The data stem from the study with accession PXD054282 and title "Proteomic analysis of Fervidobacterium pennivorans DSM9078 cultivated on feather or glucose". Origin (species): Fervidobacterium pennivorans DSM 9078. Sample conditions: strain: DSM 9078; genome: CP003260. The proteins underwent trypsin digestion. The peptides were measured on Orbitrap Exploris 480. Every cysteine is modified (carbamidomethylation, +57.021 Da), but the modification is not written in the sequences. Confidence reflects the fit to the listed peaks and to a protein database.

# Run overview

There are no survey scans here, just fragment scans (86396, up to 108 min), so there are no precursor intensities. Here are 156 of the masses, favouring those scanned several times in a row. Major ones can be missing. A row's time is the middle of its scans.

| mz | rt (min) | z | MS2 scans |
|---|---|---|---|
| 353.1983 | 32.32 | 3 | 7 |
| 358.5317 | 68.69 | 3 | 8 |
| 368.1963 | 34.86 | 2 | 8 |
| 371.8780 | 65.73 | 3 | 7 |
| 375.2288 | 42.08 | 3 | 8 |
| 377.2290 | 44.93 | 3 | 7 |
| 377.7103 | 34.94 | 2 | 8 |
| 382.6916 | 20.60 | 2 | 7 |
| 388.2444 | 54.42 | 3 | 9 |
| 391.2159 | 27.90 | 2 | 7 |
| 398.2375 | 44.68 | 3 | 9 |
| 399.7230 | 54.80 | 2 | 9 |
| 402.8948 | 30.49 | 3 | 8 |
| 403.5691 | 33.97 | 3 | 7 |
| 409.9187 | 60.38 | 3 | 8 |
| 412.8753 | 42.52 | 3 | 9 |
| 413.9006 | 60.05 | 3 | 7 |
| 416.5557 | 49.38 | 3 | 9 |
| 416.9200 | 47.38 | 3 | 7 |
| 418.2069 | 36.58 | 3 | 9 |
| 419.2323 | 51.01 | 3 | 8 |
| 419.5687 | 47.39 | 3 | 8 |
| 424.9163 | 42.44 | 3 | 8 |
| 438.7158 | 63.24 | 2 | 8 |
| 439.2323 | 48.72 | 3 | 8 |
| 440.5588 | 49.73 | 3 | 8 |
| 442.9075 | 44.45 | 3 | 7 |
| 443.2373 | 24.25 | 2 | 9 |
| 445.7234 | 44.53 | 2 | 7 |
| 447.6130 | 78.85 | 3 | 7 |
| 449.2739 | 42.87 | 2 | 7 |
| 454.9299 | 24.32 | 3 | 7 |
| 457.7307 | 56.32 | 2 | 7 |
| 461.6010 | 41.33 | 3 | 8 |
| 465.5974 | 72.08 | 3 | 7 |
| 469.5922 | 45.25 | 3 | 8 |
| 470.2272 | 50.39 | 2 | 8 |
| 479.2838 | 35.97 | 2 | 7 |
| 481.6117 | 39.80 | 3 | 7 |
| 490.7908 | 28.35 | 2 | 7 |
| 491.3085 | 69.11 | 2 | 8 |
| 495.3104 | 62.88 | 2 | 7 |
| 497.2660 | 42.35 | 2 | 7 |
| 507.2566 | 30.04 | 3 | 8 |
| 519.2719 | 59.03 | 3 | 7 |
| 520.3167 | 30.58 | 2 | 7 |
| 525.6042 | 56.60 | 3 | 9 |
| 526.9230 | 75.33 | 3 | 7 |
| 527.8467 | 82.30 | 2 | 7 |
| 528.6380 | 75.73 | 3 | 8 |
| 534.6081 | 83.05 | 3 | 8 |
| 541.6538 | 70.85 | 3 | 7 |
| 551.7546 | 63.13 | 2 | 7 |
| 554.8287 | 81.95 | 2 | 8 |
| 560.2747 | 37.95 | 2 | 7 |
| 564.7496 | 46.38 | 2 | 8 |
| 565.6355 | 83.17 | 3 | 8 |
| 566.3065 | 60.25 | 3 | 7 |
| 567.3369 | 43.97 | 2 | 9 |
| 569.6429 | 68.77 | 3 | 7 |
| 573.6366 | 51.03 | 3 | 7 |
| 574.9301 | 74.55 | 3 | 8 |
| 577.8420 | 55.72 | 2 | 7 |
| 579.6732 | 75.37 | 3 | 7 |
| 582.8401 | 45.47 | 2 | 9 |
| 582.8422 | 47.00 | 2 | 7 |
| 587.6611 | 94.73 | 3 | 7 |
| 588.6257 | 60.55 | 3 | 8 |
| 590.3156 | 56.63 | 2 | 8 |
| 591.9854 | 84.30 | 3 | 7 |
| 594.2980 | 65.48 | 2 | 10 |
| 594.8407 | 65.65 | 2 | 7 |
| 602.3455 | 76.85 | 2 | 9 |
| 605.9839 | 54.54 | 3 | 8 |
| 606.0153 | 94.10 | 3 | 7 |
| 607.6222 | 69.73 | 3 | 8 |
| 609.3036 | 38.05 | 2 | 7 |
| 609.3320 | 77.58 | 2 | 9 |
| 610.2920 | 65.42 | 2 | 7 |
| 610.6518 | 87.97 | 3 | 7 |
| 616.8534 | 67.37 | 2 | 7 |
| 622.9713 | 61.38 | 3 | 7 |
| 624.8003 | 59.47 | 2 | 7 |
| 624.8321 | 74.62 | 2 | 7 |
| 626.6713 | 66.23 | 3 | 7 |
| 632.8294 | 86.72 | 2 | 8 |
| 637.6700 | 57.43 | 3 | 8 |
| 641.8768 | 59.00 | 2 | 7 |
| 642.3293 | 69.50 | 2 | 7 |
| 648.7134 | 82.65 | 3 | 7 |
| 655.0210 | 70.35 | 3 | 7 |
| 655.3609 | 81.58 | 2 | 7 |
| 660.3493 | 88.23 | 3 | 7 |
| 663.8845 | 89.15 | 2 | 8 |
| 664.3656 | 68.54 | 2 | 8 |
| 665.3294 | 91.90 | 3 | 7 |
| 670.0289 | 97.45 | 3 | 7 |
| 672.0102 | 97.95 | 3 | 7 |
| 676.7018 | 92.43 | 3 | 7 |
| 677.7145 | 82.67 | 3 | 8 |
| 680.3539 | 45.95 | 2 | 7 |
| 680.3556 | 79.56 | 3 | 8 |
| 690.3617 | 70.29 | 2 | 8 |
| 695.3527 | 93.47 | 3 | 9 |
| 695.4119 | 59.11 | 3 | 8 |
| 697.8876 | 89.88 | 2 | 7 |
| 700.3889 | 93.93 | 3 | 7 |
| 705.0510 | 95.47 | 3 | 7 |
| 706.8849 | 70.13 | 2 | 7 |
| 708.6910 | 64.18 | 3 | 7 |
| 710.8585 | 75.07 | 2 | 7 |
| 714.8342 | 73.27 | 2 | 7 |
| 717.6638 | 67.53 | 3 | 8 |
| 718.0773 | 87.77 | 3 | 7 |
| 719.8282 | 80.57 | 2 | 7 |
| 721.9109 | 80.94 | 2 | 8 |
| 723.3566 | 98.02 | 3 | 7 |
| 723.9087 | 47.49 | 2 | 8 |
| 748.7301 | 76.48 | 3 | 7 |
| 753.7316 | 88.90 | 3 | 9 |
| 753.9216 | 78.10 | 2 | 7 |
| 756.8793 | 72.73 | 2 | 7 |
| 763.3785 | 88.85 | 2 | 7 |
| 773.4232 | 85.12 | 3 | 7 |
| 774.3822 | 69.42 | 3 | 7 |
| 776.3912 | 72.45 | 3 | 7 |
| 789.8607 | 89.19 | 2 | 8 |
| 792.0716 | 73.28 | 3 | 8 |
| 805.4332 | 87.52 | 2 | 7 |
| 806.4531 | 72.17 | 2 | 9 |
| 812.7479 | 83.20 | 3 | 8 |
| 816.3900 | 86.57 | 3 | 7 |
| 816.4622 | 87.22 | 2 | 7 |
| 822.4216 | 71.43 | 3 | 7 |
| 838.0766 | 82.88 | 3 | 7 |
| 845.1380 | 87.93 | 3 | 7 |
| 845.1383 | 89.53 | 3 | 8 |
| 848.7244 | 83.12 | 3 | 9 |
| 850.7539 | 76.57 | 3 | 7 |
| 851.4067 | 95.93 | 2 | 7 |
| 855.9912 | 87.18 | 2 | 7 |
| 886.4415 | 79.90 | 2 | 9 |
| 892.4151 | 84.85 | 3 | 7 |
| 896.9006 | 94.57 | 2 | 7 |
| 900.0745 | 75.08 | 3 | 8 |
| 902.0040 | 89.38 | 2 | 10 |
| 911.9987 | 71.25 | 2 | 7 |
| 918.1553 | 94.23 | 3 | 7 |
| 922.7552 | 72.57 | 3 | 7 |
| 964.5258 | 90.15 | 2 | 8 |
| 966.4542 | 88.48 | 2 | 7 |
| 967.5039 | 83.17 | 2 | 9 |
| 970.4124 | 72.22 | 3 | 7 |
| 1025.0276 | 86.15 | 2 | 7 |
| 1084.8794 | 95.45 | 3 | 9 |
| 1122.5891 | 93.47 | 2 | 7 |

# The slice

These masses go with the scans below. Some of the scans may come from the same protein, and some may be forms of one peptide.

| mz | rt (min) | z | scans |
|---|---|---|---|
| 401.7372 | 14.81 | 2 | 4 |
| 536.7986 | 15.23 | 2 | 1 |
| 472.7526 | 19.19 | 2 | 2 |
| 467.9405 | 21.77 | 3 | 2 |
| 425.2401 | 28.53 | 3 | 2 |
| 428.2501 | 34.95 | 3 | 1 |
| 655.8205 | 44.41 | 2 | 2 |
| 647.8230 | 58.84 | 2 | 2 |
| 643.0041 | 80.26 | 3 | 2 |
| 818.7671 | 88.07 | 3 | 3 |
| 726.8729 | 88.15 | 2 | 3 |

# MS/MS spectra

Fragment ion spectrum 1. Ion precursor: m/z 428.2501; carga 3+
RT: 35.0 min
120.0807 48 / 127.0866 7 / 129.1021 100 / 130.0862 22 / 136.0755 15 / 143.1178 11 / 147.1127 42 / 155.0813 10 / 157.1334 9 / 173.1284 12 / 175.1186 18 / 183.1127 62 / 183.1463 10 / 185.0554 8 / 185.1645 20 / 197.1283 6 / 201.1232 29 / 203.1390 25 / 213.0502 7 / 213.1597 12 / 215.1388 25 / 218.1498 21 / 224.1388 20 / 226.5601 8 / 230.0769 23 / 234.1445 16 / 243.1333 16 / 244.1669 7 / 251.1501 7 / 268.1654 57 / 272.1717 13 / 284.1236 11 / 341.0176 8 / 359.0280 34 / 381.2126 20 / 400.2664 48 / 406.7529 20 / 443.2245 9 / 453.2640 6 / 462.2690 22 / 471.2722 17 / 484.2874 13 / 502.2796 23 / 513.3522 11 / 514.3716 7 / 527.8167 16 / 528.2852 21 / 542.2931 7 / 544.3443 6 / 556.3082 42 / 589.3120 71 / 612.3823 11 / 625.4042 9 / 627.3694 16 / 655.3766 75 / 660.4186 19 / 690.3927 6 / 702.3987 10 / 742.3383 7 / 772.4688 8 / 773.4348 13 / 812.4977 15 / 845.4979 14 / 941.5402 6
Best hit: EVLESLKHLSK
Est. probability: 99%
Other possibilities: none close
From: DNA mismatch repair protein MutL (Ferpe_1971, H9UES6)
Ion assignments: y(1)-H2O (129.1021), y(1) (147.1127), a(2) (201.1232), y(8)-H2O(2+) (462.2690), y(1)-NH3 (130.0862), y(7)(2+) (406.7529), y(8)(2+) (471.2722), y(9)(2+) (527.8167), y(2) (234.1445), y(7) (812.4977), y(4) (484.2874), y(5) (612.3823), y(8) (941.5402)

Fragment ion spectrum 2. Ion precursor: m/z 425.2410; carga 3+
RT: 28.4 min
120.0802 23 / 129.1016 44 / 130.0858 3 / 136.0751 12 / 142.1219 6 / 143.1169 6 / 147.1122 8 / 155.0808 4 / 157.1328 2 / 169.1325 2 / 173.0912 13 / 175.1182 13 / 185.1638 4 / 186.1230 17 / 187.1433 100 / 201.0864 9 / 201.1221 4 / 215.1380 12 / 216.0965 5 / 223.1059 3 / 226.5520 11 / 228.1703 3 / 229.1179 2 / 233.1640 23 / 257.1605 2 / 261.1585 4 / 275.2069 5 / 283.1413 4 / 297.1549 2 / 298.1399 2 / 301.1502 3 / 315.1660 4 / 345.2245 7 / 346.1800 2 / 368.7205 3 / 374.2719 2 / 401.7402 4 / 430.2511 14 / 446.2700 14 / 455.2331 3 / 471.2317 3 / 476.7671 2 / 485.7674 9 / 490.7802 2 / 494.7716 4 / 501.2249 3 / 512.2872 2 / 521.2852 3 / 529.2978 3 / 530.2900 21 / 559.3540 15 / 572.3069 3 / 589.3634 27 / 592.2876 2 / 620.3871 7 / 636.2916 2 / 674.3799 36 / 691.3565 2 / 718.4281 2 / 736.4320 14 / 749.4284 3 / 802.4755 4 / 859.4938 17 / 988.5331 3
Best hit: TIAEGKDLTAVR
Est. probability: 99%
Other possibilities: none close
From: DNA mismatch repair protein MutL (Ferpe_1971, H9UES6)
Ion assignments: a(2) (187.1433), y(6) (674.3799), y(10)(2+) (530.2900), y(8) (859.4938), GK internal (186.1230), y(5) (559.3540), y(4) (446.2700), y(8)(2+) (430.2511), TA internal (173.0912), y(1) (175.1182), b(2) (215.1380), AE internal (201.0864), y(9)-H2O(2+) (485.7674), y(3) (345.2245), DL-CO internal (201.1221), EGK internal (315.1660), y(9)(2+) (494.7716), y(7) (802.4755), y(7)(2+) (401.7402), TA-H2O internal (155.0808), GKD internal (301.1502), y(10)-H2O(2+) (521.2852), y(9) (988.5331), DL internal (229.1179), EGK-H2O internal (297.1549), y(2)-NH3 (257.1605)

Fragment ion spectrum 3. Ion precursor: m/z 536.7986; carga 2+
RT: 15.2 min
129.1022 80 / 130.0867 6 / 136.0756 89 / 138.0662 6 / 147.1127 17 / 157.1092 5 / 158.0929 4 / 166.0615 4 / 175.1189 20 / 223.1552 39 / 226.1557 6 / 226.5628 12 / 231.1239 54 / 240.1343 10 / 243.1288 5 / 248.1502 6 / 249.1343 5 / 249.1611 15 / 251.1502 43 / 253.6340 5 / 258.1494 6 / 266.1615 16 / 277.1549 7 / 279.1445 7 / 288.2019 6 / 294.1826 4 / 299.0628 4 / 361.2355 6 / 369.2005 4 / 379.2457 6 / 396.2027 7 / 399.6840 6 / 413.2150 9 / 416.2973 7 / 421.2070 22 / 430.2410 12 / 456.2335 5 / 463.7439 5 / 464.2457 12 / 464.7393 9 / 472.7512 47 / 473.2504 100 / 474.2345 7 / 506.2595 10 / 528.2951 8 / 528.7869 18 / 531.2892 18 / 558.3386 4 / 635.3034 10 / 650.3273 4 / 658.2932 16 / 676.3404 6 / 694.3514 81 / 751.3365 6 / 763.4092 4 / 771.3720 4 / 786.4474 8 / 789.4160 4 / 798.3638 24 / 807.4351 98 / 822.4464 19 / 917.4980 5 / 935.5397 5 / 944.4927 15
Best hit: KHLYTPTGR
Est. probability: 99%
Other possibilities: none close
From: DNA mismatch repair protein MutL (Ferpe_1971, H9UES6)
Ion assignments: y(7) (807.4351), imm(Y) (136.0756), y(6) (694.3514), y(8)(2+) (472.7512), HL internal (251.1502), HL-CO internal (223.1552), y(1) (175.1189), y(5) (531.2892), b(2) (266.1615), LY-CO internal (249.1611), y(8) (944.4927), y(4) (430.2410), y(4)-NH3 (413.2150), LY internal (277.1549), y(6)-H2O (676.3404), b(3)-H2O (361.2355), b(2)-H2O (248.1502), b(3) (379.2457), y(8)-H2O(2+) (463.7439), y(1)-H2O (157.1092), b(2)-NH3 (249.1343), y(1)-NH3 (158.0929)

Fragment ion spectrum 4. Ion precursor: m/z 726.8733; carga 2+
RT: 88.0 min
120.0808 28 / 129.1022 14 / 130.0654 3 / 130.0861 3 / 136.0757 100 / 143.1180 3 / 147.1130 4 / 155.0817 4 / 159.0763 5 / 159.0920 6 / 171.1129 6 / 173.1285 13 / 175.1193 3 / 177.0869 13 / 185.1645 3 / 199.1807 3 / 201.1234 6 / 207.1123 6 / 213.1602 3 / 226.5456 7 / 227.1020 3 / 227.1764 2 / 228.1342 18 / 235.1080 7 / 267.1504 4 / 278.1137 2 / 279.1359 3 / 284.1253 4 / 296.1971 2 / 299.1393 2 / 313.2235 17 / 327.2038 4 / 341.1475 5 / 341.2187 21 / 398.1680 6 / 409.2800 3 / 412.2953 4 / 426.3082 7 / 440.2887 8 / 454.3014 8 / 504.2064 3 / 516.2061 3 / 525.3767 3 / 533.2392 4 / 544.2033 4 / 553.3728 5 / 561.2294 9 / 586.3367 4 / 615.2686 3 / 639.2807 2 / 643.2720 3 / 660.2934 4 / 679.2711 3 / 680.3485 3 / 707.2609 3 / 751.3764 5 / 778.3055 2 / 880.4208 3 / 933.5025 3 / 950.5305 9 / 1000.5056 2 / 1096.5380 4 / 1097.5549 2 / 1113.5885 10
Best hit: unknown

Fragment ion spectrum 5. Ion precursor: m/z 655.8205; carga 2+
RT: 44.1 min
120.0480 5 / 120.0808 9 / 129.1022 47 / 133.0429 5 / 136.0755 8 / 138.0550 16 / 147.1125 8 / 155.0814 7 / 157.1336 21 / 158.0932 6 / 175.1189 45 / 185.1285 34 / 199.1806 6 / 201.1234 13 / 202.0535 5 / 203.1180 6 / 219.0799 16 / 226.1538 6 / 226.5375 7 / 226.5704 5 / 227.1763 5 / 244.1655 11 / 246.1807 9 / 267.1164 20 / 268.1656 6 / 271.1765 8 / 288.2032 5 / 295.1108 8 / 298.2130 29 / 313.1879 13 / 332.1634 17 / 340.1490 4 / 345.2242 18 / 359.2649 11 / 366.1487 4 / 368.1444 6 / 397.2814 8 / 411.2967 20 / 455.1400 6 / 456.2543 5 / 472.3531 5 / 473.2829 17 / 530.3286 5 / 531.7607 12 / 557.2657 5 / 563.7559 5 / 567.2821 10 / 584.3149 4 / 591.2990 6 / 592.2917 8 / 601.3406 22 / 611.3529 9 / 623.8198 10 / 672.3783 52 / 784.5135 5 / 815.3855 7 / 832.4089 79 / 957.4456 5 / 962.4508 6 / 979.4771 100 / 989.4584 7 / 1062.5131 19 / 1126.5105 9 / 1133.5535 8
Best hit: LAM[Oxidation]FCAQQGLR
Est. probability: 99%
Other possibilities: none close
From: DNA mismatch repair protein MutL (Ferpe_1971, H9UES6)
Ion assignments: y(8) (979.4771), y(7) (832.4089), y(6) (672.3783), y(1) (175.1189), b(2) (185.1285), y(5) (601.3406), a(2) (157.1336), M[Oxidation]F-CO internal (267.1164), y(9)-CH4SO (1062.5131), y(3) (345.2242), b(3) (332.1634), y(4) (473.2829), AM[Oxidation] internal (219.0799), y(9)-CH4SO(2+) (531.7607), precursor-CH4SO(2+) (623.8198), imm(F) (120.0808), y(9) (1126.5105), y(2)-NH3 (271.1765), y(10)-CH4SO (1133.5535), M[Oxidation]F internal (295.1108), y(7)-NH3 (815.3855), M[Oxidation]FC internal (455.1400), b(3)-CH4SO (268.1656), y(8)-NH3 (962.4508), y(1)-NH3 (158.0932), y(9)(2+) (563.7559), y(2) (288.2032), imm(C(cam)) (133.0429), y(4)-NH3 (456.2543), y(5)-NH3 (584.3149), AM[Oxidation]F internal (366.1487)

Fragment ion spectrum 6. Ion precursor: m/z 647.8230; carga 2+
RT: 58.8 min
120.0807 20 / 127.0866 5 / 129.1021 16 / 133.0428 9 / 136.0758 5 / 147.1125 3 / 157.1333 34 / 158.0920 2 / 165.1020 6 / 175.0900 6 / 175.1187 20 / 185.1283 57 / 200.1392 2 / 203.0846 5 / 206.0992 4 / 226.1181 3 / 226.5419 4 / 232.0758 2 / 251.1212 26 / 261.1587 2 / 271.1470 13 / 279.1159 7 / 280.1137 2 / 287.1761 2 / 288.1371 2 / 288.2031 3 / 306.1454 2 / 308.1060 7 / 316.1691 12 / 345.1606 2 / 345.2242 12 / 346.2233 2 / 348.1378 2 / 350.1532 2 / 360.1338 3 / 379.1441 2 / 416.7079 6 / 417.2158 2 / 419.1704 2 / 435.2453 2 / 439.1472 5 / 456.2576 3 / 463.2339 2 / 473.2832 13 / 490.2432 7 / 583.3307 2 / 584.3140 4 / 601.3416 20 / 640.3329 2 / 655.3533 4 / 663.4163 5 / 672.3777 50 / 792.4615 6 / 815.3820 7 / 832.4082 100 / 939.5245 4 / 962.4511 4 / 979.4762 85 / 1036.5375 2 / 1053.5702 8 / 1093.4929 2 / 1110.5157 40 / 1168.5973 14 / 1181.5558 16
Relative to scan 5, this peptide measures about 16.00 Da lighter. The peaks in common include scan 5's y(1), y(2), y(3), y(4), y(5), y(6), y(7) and y(8). Shifted by that mass: that scan's b(3) to 316.1691, y(9) to 1110.5157.
Best hit: LAMFCAQQGLR
Est. probability: 99%
Other possibilities: none close
From: DNA mismatch repair protein MutL (Ferpe_1971, H9UES6)
Ion assignments: y(7) (832.4082), y(8) (979.4762), b(2) (185.1283), y(6) (672.3777), y(9) (1110.5157), a(2) (157.1333), MF-CO internal (251.1212), imm(F) (120.0807), y(5) (601.3416), y(1) (175.1187), y(10) (1181.5558), y(4) (473.2832), b(3) (316.1691), y(3) (345.2242), imm(C(cam)) (133.0428), y(7)-NH3 (815.3820), MF internal (279.1159), y(8)(2+) (490.2432), FC internal (308.1060), AM-CO internal (175.0900), y(7)(2+) (416.7079), AM internal (203.0846), MFC internal (439.1472), y(8)-NH3 (962.4511), y(6)-NH3 (655.3533), y(5)-NH3 (584.3140), y(4)-NH3 (456.2576), y(2) (288.2031), CAQ internal (360.1338), a(4) (435.2453), FCA internal (379.1441), y(1)-NH3 (158.0920), FC-CO internal (280.1137), CA internal (232.0758), AMF internal (350.1532), y(9)-NH3 (1093.4929), b(4) (463.2339)

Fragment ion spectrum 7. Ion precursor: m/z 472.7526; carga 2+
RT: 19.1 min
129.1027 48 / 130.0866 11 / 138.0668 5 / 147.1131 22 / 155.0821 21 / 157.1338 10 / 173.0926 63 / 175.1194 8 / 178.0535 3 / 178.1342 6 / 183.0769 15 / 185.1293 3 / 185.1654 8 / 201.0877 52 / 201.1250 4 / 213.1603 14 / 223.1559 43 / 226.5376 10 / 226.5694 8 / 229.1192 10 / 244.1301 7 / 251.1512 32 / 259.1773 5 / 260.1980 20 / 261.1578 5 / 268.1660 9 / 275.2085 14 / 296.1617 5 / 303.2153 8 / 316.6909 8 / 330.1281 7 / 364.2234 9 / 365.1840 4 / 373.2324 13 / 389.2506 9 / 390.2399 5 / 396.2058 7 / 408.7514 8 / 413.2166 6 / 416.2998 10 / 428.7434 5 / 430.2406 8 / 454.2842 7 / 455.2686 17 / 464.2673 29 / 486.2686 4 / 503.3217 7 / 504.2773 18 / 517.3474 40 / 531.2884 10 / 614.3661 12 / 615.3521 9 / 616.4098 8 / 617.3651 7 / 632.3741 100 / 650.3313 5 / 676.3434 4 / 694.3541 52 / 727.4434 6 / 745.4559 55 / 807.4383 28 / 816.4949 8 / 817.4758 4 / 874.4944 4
Compared with scan 3, this peptide measures about 128.09 Da lighter. Recurring here: that scan's y(1), y(4), y(5), y(6) and y(7). Shifted by that mass: scan 3's b(3) to 251.1512 (b(2) here).
Best hit: HLYTPTGR
Est. probability: 99%
Other possibilities: none close
From: DNA mismatch repair protein MutL (Ferpe_1971, H9UES6)
Ion assignments: y(6) (694.3541), a(2) (223.1559), b(2) (251.1512), y(7) (807.4383), y(5) (531.2884), y(1) (175.1194), y(4) (430.2406), b(3)-H2O (396.2058), y(4)-NH3 (413.2166), y(6)-H2O (676.3434)

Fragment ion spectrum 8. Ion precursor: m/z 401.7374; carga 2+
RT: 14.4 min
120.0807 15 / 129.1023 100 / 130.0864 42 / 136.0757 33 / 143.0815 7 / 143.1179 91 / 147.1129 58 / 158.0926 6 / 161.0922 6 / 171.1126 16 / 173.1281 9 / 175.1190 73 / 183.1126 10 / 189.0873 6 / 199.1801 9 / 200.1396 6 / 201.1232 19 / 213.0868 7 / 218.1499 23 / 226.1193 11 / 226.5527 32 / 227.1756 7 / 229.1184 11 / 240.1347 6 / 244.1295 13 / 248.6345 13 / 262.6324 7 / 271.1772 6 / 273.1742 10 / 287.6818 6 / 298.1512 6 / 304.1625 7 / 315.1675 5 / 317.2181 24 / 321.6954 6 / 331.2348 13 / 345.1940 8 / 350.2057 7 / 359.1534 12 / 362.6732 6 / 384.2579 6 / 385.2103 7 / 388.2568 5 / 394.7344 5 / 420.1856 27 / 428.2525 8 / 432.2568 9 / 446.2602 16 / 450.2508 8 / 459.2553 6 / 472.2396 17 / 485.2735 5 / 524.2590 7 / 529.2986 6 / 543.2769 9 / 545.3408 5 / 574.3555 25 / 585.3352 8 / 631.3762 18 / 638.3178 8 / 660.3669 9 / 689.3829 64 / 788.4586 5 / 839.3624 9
Best hit: IDKDIAK
Est. probability: 99%
Other possibilities: none close
From: DNA mismatch repair protein MutL (Ferpe_1971, H9UES6)
Ion assignments: y(1)-H2O (129.1023), y(6) (689.3829), y(1) (147.1129), y(1)-NH3 (130.0864), y(5) (574.3555), y(2) (218.1499), a(2) (201.1232), b(4) (472.2396), y(4) (446.2602), y(3) (331.2348), DKD internal (359.1534), b(2) (229.1184), y(6)(2+) (345.1940), y(4)-H2O (428.2525), y(2)-H2O (200.1396), y(5)(2+) (287.6818)
Likely also present: GIDKAVAK (2+), giving b(2) (171.1126), y(3) (317.2181), y(4) (388.2568), b(5) (485.2735), y(6) (631.3762)

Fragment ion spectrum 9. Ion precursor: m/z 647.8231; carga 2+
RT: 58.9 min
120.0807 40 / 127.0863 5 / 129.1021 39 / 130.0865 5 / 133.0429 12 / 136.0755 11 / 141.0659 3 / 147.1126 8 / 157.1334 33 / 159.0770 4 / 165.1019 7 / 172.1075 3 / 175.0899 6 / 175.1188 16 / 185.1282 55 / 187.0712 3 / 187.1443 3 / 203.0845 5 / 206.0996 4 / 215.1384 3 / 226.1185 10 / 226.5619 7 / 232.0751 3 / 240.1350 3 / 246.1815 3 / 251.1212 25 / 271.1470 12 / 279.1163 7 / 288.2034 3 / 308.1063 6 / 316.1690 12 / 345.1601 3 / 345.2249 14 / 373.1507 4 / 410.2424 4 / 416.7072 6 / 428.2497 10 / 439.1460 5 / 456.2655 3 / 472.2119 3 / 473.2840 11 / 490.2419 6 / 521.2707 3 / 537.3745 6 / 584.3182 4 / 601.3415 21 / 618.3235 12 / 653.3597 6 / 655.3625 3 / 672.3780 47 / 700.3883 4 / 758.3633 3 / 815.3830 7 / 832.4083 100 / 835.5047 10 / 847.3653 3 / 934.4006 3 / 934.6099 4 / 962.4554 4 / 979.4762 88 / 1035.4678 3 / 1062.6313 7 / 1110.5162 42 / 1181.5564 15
Same precursor as scan 6 and at about the same time. Shared peaks include scan 6's y(5), y(6), y(7), y(7)(2+), y(8), y(8)(2+), y(9) and y(10).
Best hit: LAMFCAQQGLR
Est. probability: 99%
Other possibilities: none close
From: DNA mismatch repair protein MutL (Ferpe_1971, H9UES6)
Ion assignments: y(7) (832.4083), y(8) (979.4762), b(2) (185.1282), y(6) (672.3780), y(9) (1110.5162), imm(F) (120.0807), a(2) (157.1334), MF-CO internal (251.1212), y(5) (601.3415), y(1) (175.1188), y(10) (1181.5564), y(3) (345.2249), b(3) (316.1690), imm(C(cam)) (133.0429), y(4) (473.2840), y(7)-NH3 (815.3830), MF internal (279.1163), FC internal (308.1063), y(8)(2+) (490.2419), AM-CO internal (175.0899), y(7)(2+) (416.7072), AM internal (203.0845), MFC internal (439.1460), y(8)-NH3 (962.4554), y(5)-NH3 (584.3182), y(2) (288.2034), CA internal (232.0751)

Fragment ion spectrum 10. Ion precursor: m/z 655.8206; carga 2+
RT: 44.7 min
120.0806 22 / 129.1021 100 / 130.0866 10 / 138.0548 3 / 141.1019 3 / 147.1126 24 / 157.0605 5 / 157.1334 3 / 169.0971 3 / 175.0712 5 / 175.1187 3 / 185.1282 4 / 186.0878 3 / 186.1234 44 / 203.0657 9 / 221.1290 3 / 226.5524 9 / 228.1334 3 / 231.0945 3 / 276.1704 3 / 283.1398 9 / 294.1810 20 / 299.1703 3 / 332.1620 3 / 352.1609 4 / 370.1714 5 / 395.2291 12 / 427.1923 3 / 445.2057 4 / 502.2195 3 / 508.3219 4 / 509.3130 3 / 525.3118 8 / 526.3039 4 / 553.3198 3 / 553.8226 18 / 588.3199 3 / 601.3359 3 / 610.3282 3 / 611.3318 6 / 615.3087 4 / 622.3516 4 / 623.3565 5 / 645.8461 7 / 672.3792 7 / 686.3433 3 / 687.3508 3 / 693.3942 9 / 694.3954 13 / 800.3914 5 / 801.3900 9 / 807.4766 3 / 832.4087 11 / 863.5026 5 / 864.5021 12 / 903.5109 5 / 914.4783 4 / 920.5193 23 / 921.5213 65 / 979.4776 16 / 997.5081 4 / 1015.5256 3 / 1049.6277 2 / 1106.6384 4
Same precursor as scan 5. Shared peaks include scan 5's b(2), b(3), y(1), y(5), y(6), y(7) and y(8).
Best hit: LAM[Oxidation]FCAQQGLR
Est. probability: 90%
Other possibilities: none close
From: DNA mismatch repair protein MutL (Ferpe_1971, H9UES6)
Ion assignments: imm(F) (120.0806), y(8) (979.4776), y(7) (832.4087), y(6) (672.3792), b(2) (185.1282), b(3) (332.1620), a(2) (157.1334), y(1) (175.1187), y(5) (601.3359)

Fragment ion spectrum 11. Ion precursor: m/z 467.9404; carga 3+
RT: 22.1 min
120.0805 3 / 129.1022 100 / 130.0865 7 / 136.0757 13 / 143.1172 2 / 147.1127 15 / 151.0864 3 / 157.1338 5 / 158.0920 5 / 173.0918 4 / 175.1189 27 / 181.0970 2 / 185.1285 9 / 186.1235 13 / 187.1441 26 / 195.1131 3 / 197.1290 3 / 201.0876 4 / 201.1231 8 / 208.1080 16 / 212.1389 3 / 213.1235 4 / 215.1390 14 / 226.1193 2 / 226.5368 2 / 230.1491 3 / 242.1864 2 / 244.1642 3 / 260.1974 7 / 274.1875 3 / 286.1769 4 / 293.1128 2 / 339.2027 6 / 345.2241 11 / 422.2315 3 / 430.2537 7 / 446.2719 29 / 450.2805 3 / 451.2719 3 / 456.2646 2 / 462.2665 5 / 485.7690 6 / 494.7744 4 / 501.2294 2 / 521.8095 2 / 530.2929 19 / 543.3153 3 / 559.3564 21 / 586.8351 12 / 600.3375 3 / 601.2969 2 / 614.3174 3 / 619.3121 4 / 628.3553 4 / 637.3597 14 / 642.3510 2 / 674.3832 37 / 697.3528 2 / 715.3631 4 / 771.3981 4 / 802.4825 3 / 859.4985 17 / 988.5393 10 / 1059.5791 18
Compared with scan 2, this peptide measures about 128.10 Da heavier. Recurring here: that scan's y(5), y(6), y(7), y(8), y(8)(2+), y(9), y(9)(2+) and y(10)(2+).
Best hit: KTIAEGKDLTAVR
Est. probability: 99%
Other possibilities: none close
From: DNA mismatch repair protein MutL (Ferpe_1971, H9UES6)
Ion assignments: y(6) (674.3832), y(4) (446.2719), y(1) (175.1189), TI-CO internal (187.1441), y(5) (559.3564), y(10)(2+) (530.2929), y(10) (1059.5791), y(8) (859.4985), y(12)(2+) (637.3597), TI internal (215.1390), GK internal (186.1235), y(11)(2+) (586.8351), y(3) (345.2241), y(9) (988.5393), IA internal (185.1285), y(8)(2+) (430.2537), y(9)-H2O(2+) (485.7690), precursor-NH3(3+) (462.2665), y(1)-NH3 (158.0920), IA-CO internal (157.1338), b(2)-NH3 (213.1235), TA internal (173.0918), y(9)(2+) (494.7744), y(12)-H2O(2+) (628.3553), AE internal (201.0876), TIA internal (286.1769), TI-H2O internal (197.1290), y(7) (802.4825), b(2) (230.1491), y(2) (274.1875), b(8)(2+) (422.2315), b(2)-H2O (212.1389), b(6) (600.3375), b(5) (543.3153)

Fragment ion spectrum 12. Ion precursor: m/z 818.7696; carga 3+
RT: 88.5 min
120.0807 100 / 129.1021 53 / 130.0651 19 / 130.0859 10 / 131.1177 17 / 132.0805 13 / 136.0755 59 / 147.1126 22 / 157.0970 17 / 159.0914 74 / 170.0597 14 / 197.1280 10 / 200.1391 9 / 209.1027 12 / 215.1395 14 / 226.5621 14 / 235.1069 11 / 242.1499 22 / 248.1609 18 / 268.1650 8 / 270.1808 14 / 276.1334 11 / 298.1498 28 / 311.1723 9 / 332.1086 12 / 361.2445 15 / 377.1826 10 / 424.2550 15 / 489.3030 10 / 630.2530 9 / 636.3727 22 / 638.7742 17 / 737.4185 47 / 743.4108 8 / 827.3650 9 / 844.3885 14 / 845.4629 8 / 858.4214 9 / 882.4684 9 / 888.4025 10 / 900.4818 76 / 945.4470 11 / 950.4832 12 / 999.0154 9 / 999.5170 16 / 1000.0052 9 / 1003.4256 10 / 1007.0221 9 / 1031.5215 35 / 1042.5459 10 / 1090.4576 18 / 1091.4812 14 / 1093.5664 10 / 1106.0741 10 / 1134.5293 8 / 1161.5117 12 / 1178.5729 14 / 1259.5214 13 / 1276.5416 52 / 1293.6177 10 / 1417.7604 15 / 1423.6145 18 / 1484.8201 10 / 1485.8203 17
Best hit: unknown
Some peaks fit a peptide that may have been co-isolated: WSDGREITSEDFMYTFQLTK (3+), giving y(1) (147.1126), y(2) (248.1609), y(3) (361.2445), y(4) (489.3030), y(5) (636.3727), y(6) (737.4185), y(7) (900.4818), b(8) (945.4470), y(8) (1031.5215), b(10) (1161.5117), b(11) (1276.5416), y(10) (1293.6177), b(12) (1423.6145)

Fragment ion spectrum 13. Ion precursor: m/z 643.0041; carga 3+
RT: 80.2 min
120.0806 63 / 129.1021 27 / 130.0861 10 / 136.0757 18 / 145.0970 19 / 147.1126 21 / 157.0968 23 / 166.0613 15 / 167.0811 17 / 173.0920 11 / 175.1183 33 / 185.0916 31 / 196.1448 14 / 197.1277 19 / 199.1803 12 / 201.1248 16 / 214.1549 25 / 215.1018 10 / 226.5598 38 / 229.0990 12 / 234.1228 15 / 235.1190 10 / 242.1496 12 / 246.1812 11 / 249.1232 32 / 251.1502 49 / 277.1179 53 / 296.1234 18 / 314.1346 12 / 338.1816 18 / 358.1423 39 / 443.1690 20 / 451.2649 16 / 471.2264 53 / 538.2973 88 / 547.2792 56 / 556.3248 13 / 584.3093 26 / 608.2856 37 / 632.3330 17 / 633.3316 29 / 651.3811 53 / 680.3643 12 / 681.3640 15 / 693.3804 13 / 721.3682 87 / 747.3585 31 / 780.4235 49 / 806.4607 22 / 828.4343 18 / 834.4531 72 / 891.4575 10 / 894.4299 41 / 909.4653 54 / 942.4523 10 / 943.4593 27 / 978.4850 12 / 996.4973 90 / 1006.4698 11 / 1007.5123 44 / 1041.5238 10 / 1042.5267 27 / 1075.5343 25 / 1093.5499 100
Best hit: LHPMELLPSEEISLYR
Est. probability: 99%
Other possibilities: none close
From: DNA mismatch repair protein MutL (Ferpe_1971, H9UES6)
Ion assignments: y(9) (1093.5499), y(8) (996.4973), y(4) (538.2973), b(6) (721.3682), b(7) (834.4531), y(9)(2+) (547.2792), y(7) (909.4653), y(5) (651.3811), PMEL internal (471.2264), b(2) (251.1502), y(6) (780.4235), PME internal (358.1423), b(5) (608.2856), y(1) (175.1183), PS internal (185.0916), PMELL internal (584.3093), y(9)-H2O (1075.5343), PS-CO internal (157.0968), a(7) (806.4607), PSE-H2O internal (296.1234), y(2) (338.1816), imm(Y) (136.0757), PS-H2O internal (167.0811), y(3) (451.2649), IS internal (201.1248), PMELLP internal (681.3640), y(8)-H2O (978.4850), PM internal (229.0990), PSE internal (314.1346), y(7)-H2O (891.4575), HP internal (235.1190)

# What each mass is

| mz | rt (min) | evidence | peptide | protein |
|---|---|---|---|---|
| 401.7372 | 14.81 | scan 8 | IDKDIAK | DNA mismatch repair protein MutL (H9UES6) |
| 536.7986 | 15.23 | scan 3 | KHLYTPTGR | DNA mismatch repair protein MutL (H9UES6) |
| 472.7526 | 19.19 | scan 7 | HLYTPTGR | DNA mismatch repair protein MutL (H9UES6) |
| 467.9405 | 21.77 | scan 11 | KTIAEGKDLTAVR | DNA mismatch repair protein MutL (H9UES6) |
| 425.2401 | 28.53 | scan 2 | TIAEGKDLTAVR | DNA mismatch repair protein MutL (H9UES6) |
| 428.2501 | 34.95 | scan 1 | EVLESLKHLSK | DNA mismatch repair protein MutL (H9UES6) |
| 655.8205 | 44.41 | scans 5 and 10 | LAM[Oxidation]FCAQQGLR | DNA mismatch repair protein MutL (H9UES6) |
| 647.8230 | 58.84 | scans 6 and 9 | LAMFCAQQGLR | DNA mismatch repair protein MutL (H9UES6) |
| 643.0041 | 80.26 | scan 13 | LHPMELLPSEEISLYR | DNA mismatch repair protein MutL (H9UES6) |
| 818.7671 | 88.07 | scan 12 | unknown | - |
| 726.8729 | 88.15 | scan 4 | unknown | - |

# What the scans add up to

- Scans 1, 2, 3, 5, 6, 7, 8, 9, 10, 11 and 13: 8 peptides of DNA mismatch repair protein MutL (Ferpe_1971, H9UES6). These scans cover residues 338-348, 355-376, 393-419 and 435-441 of its 451 residues.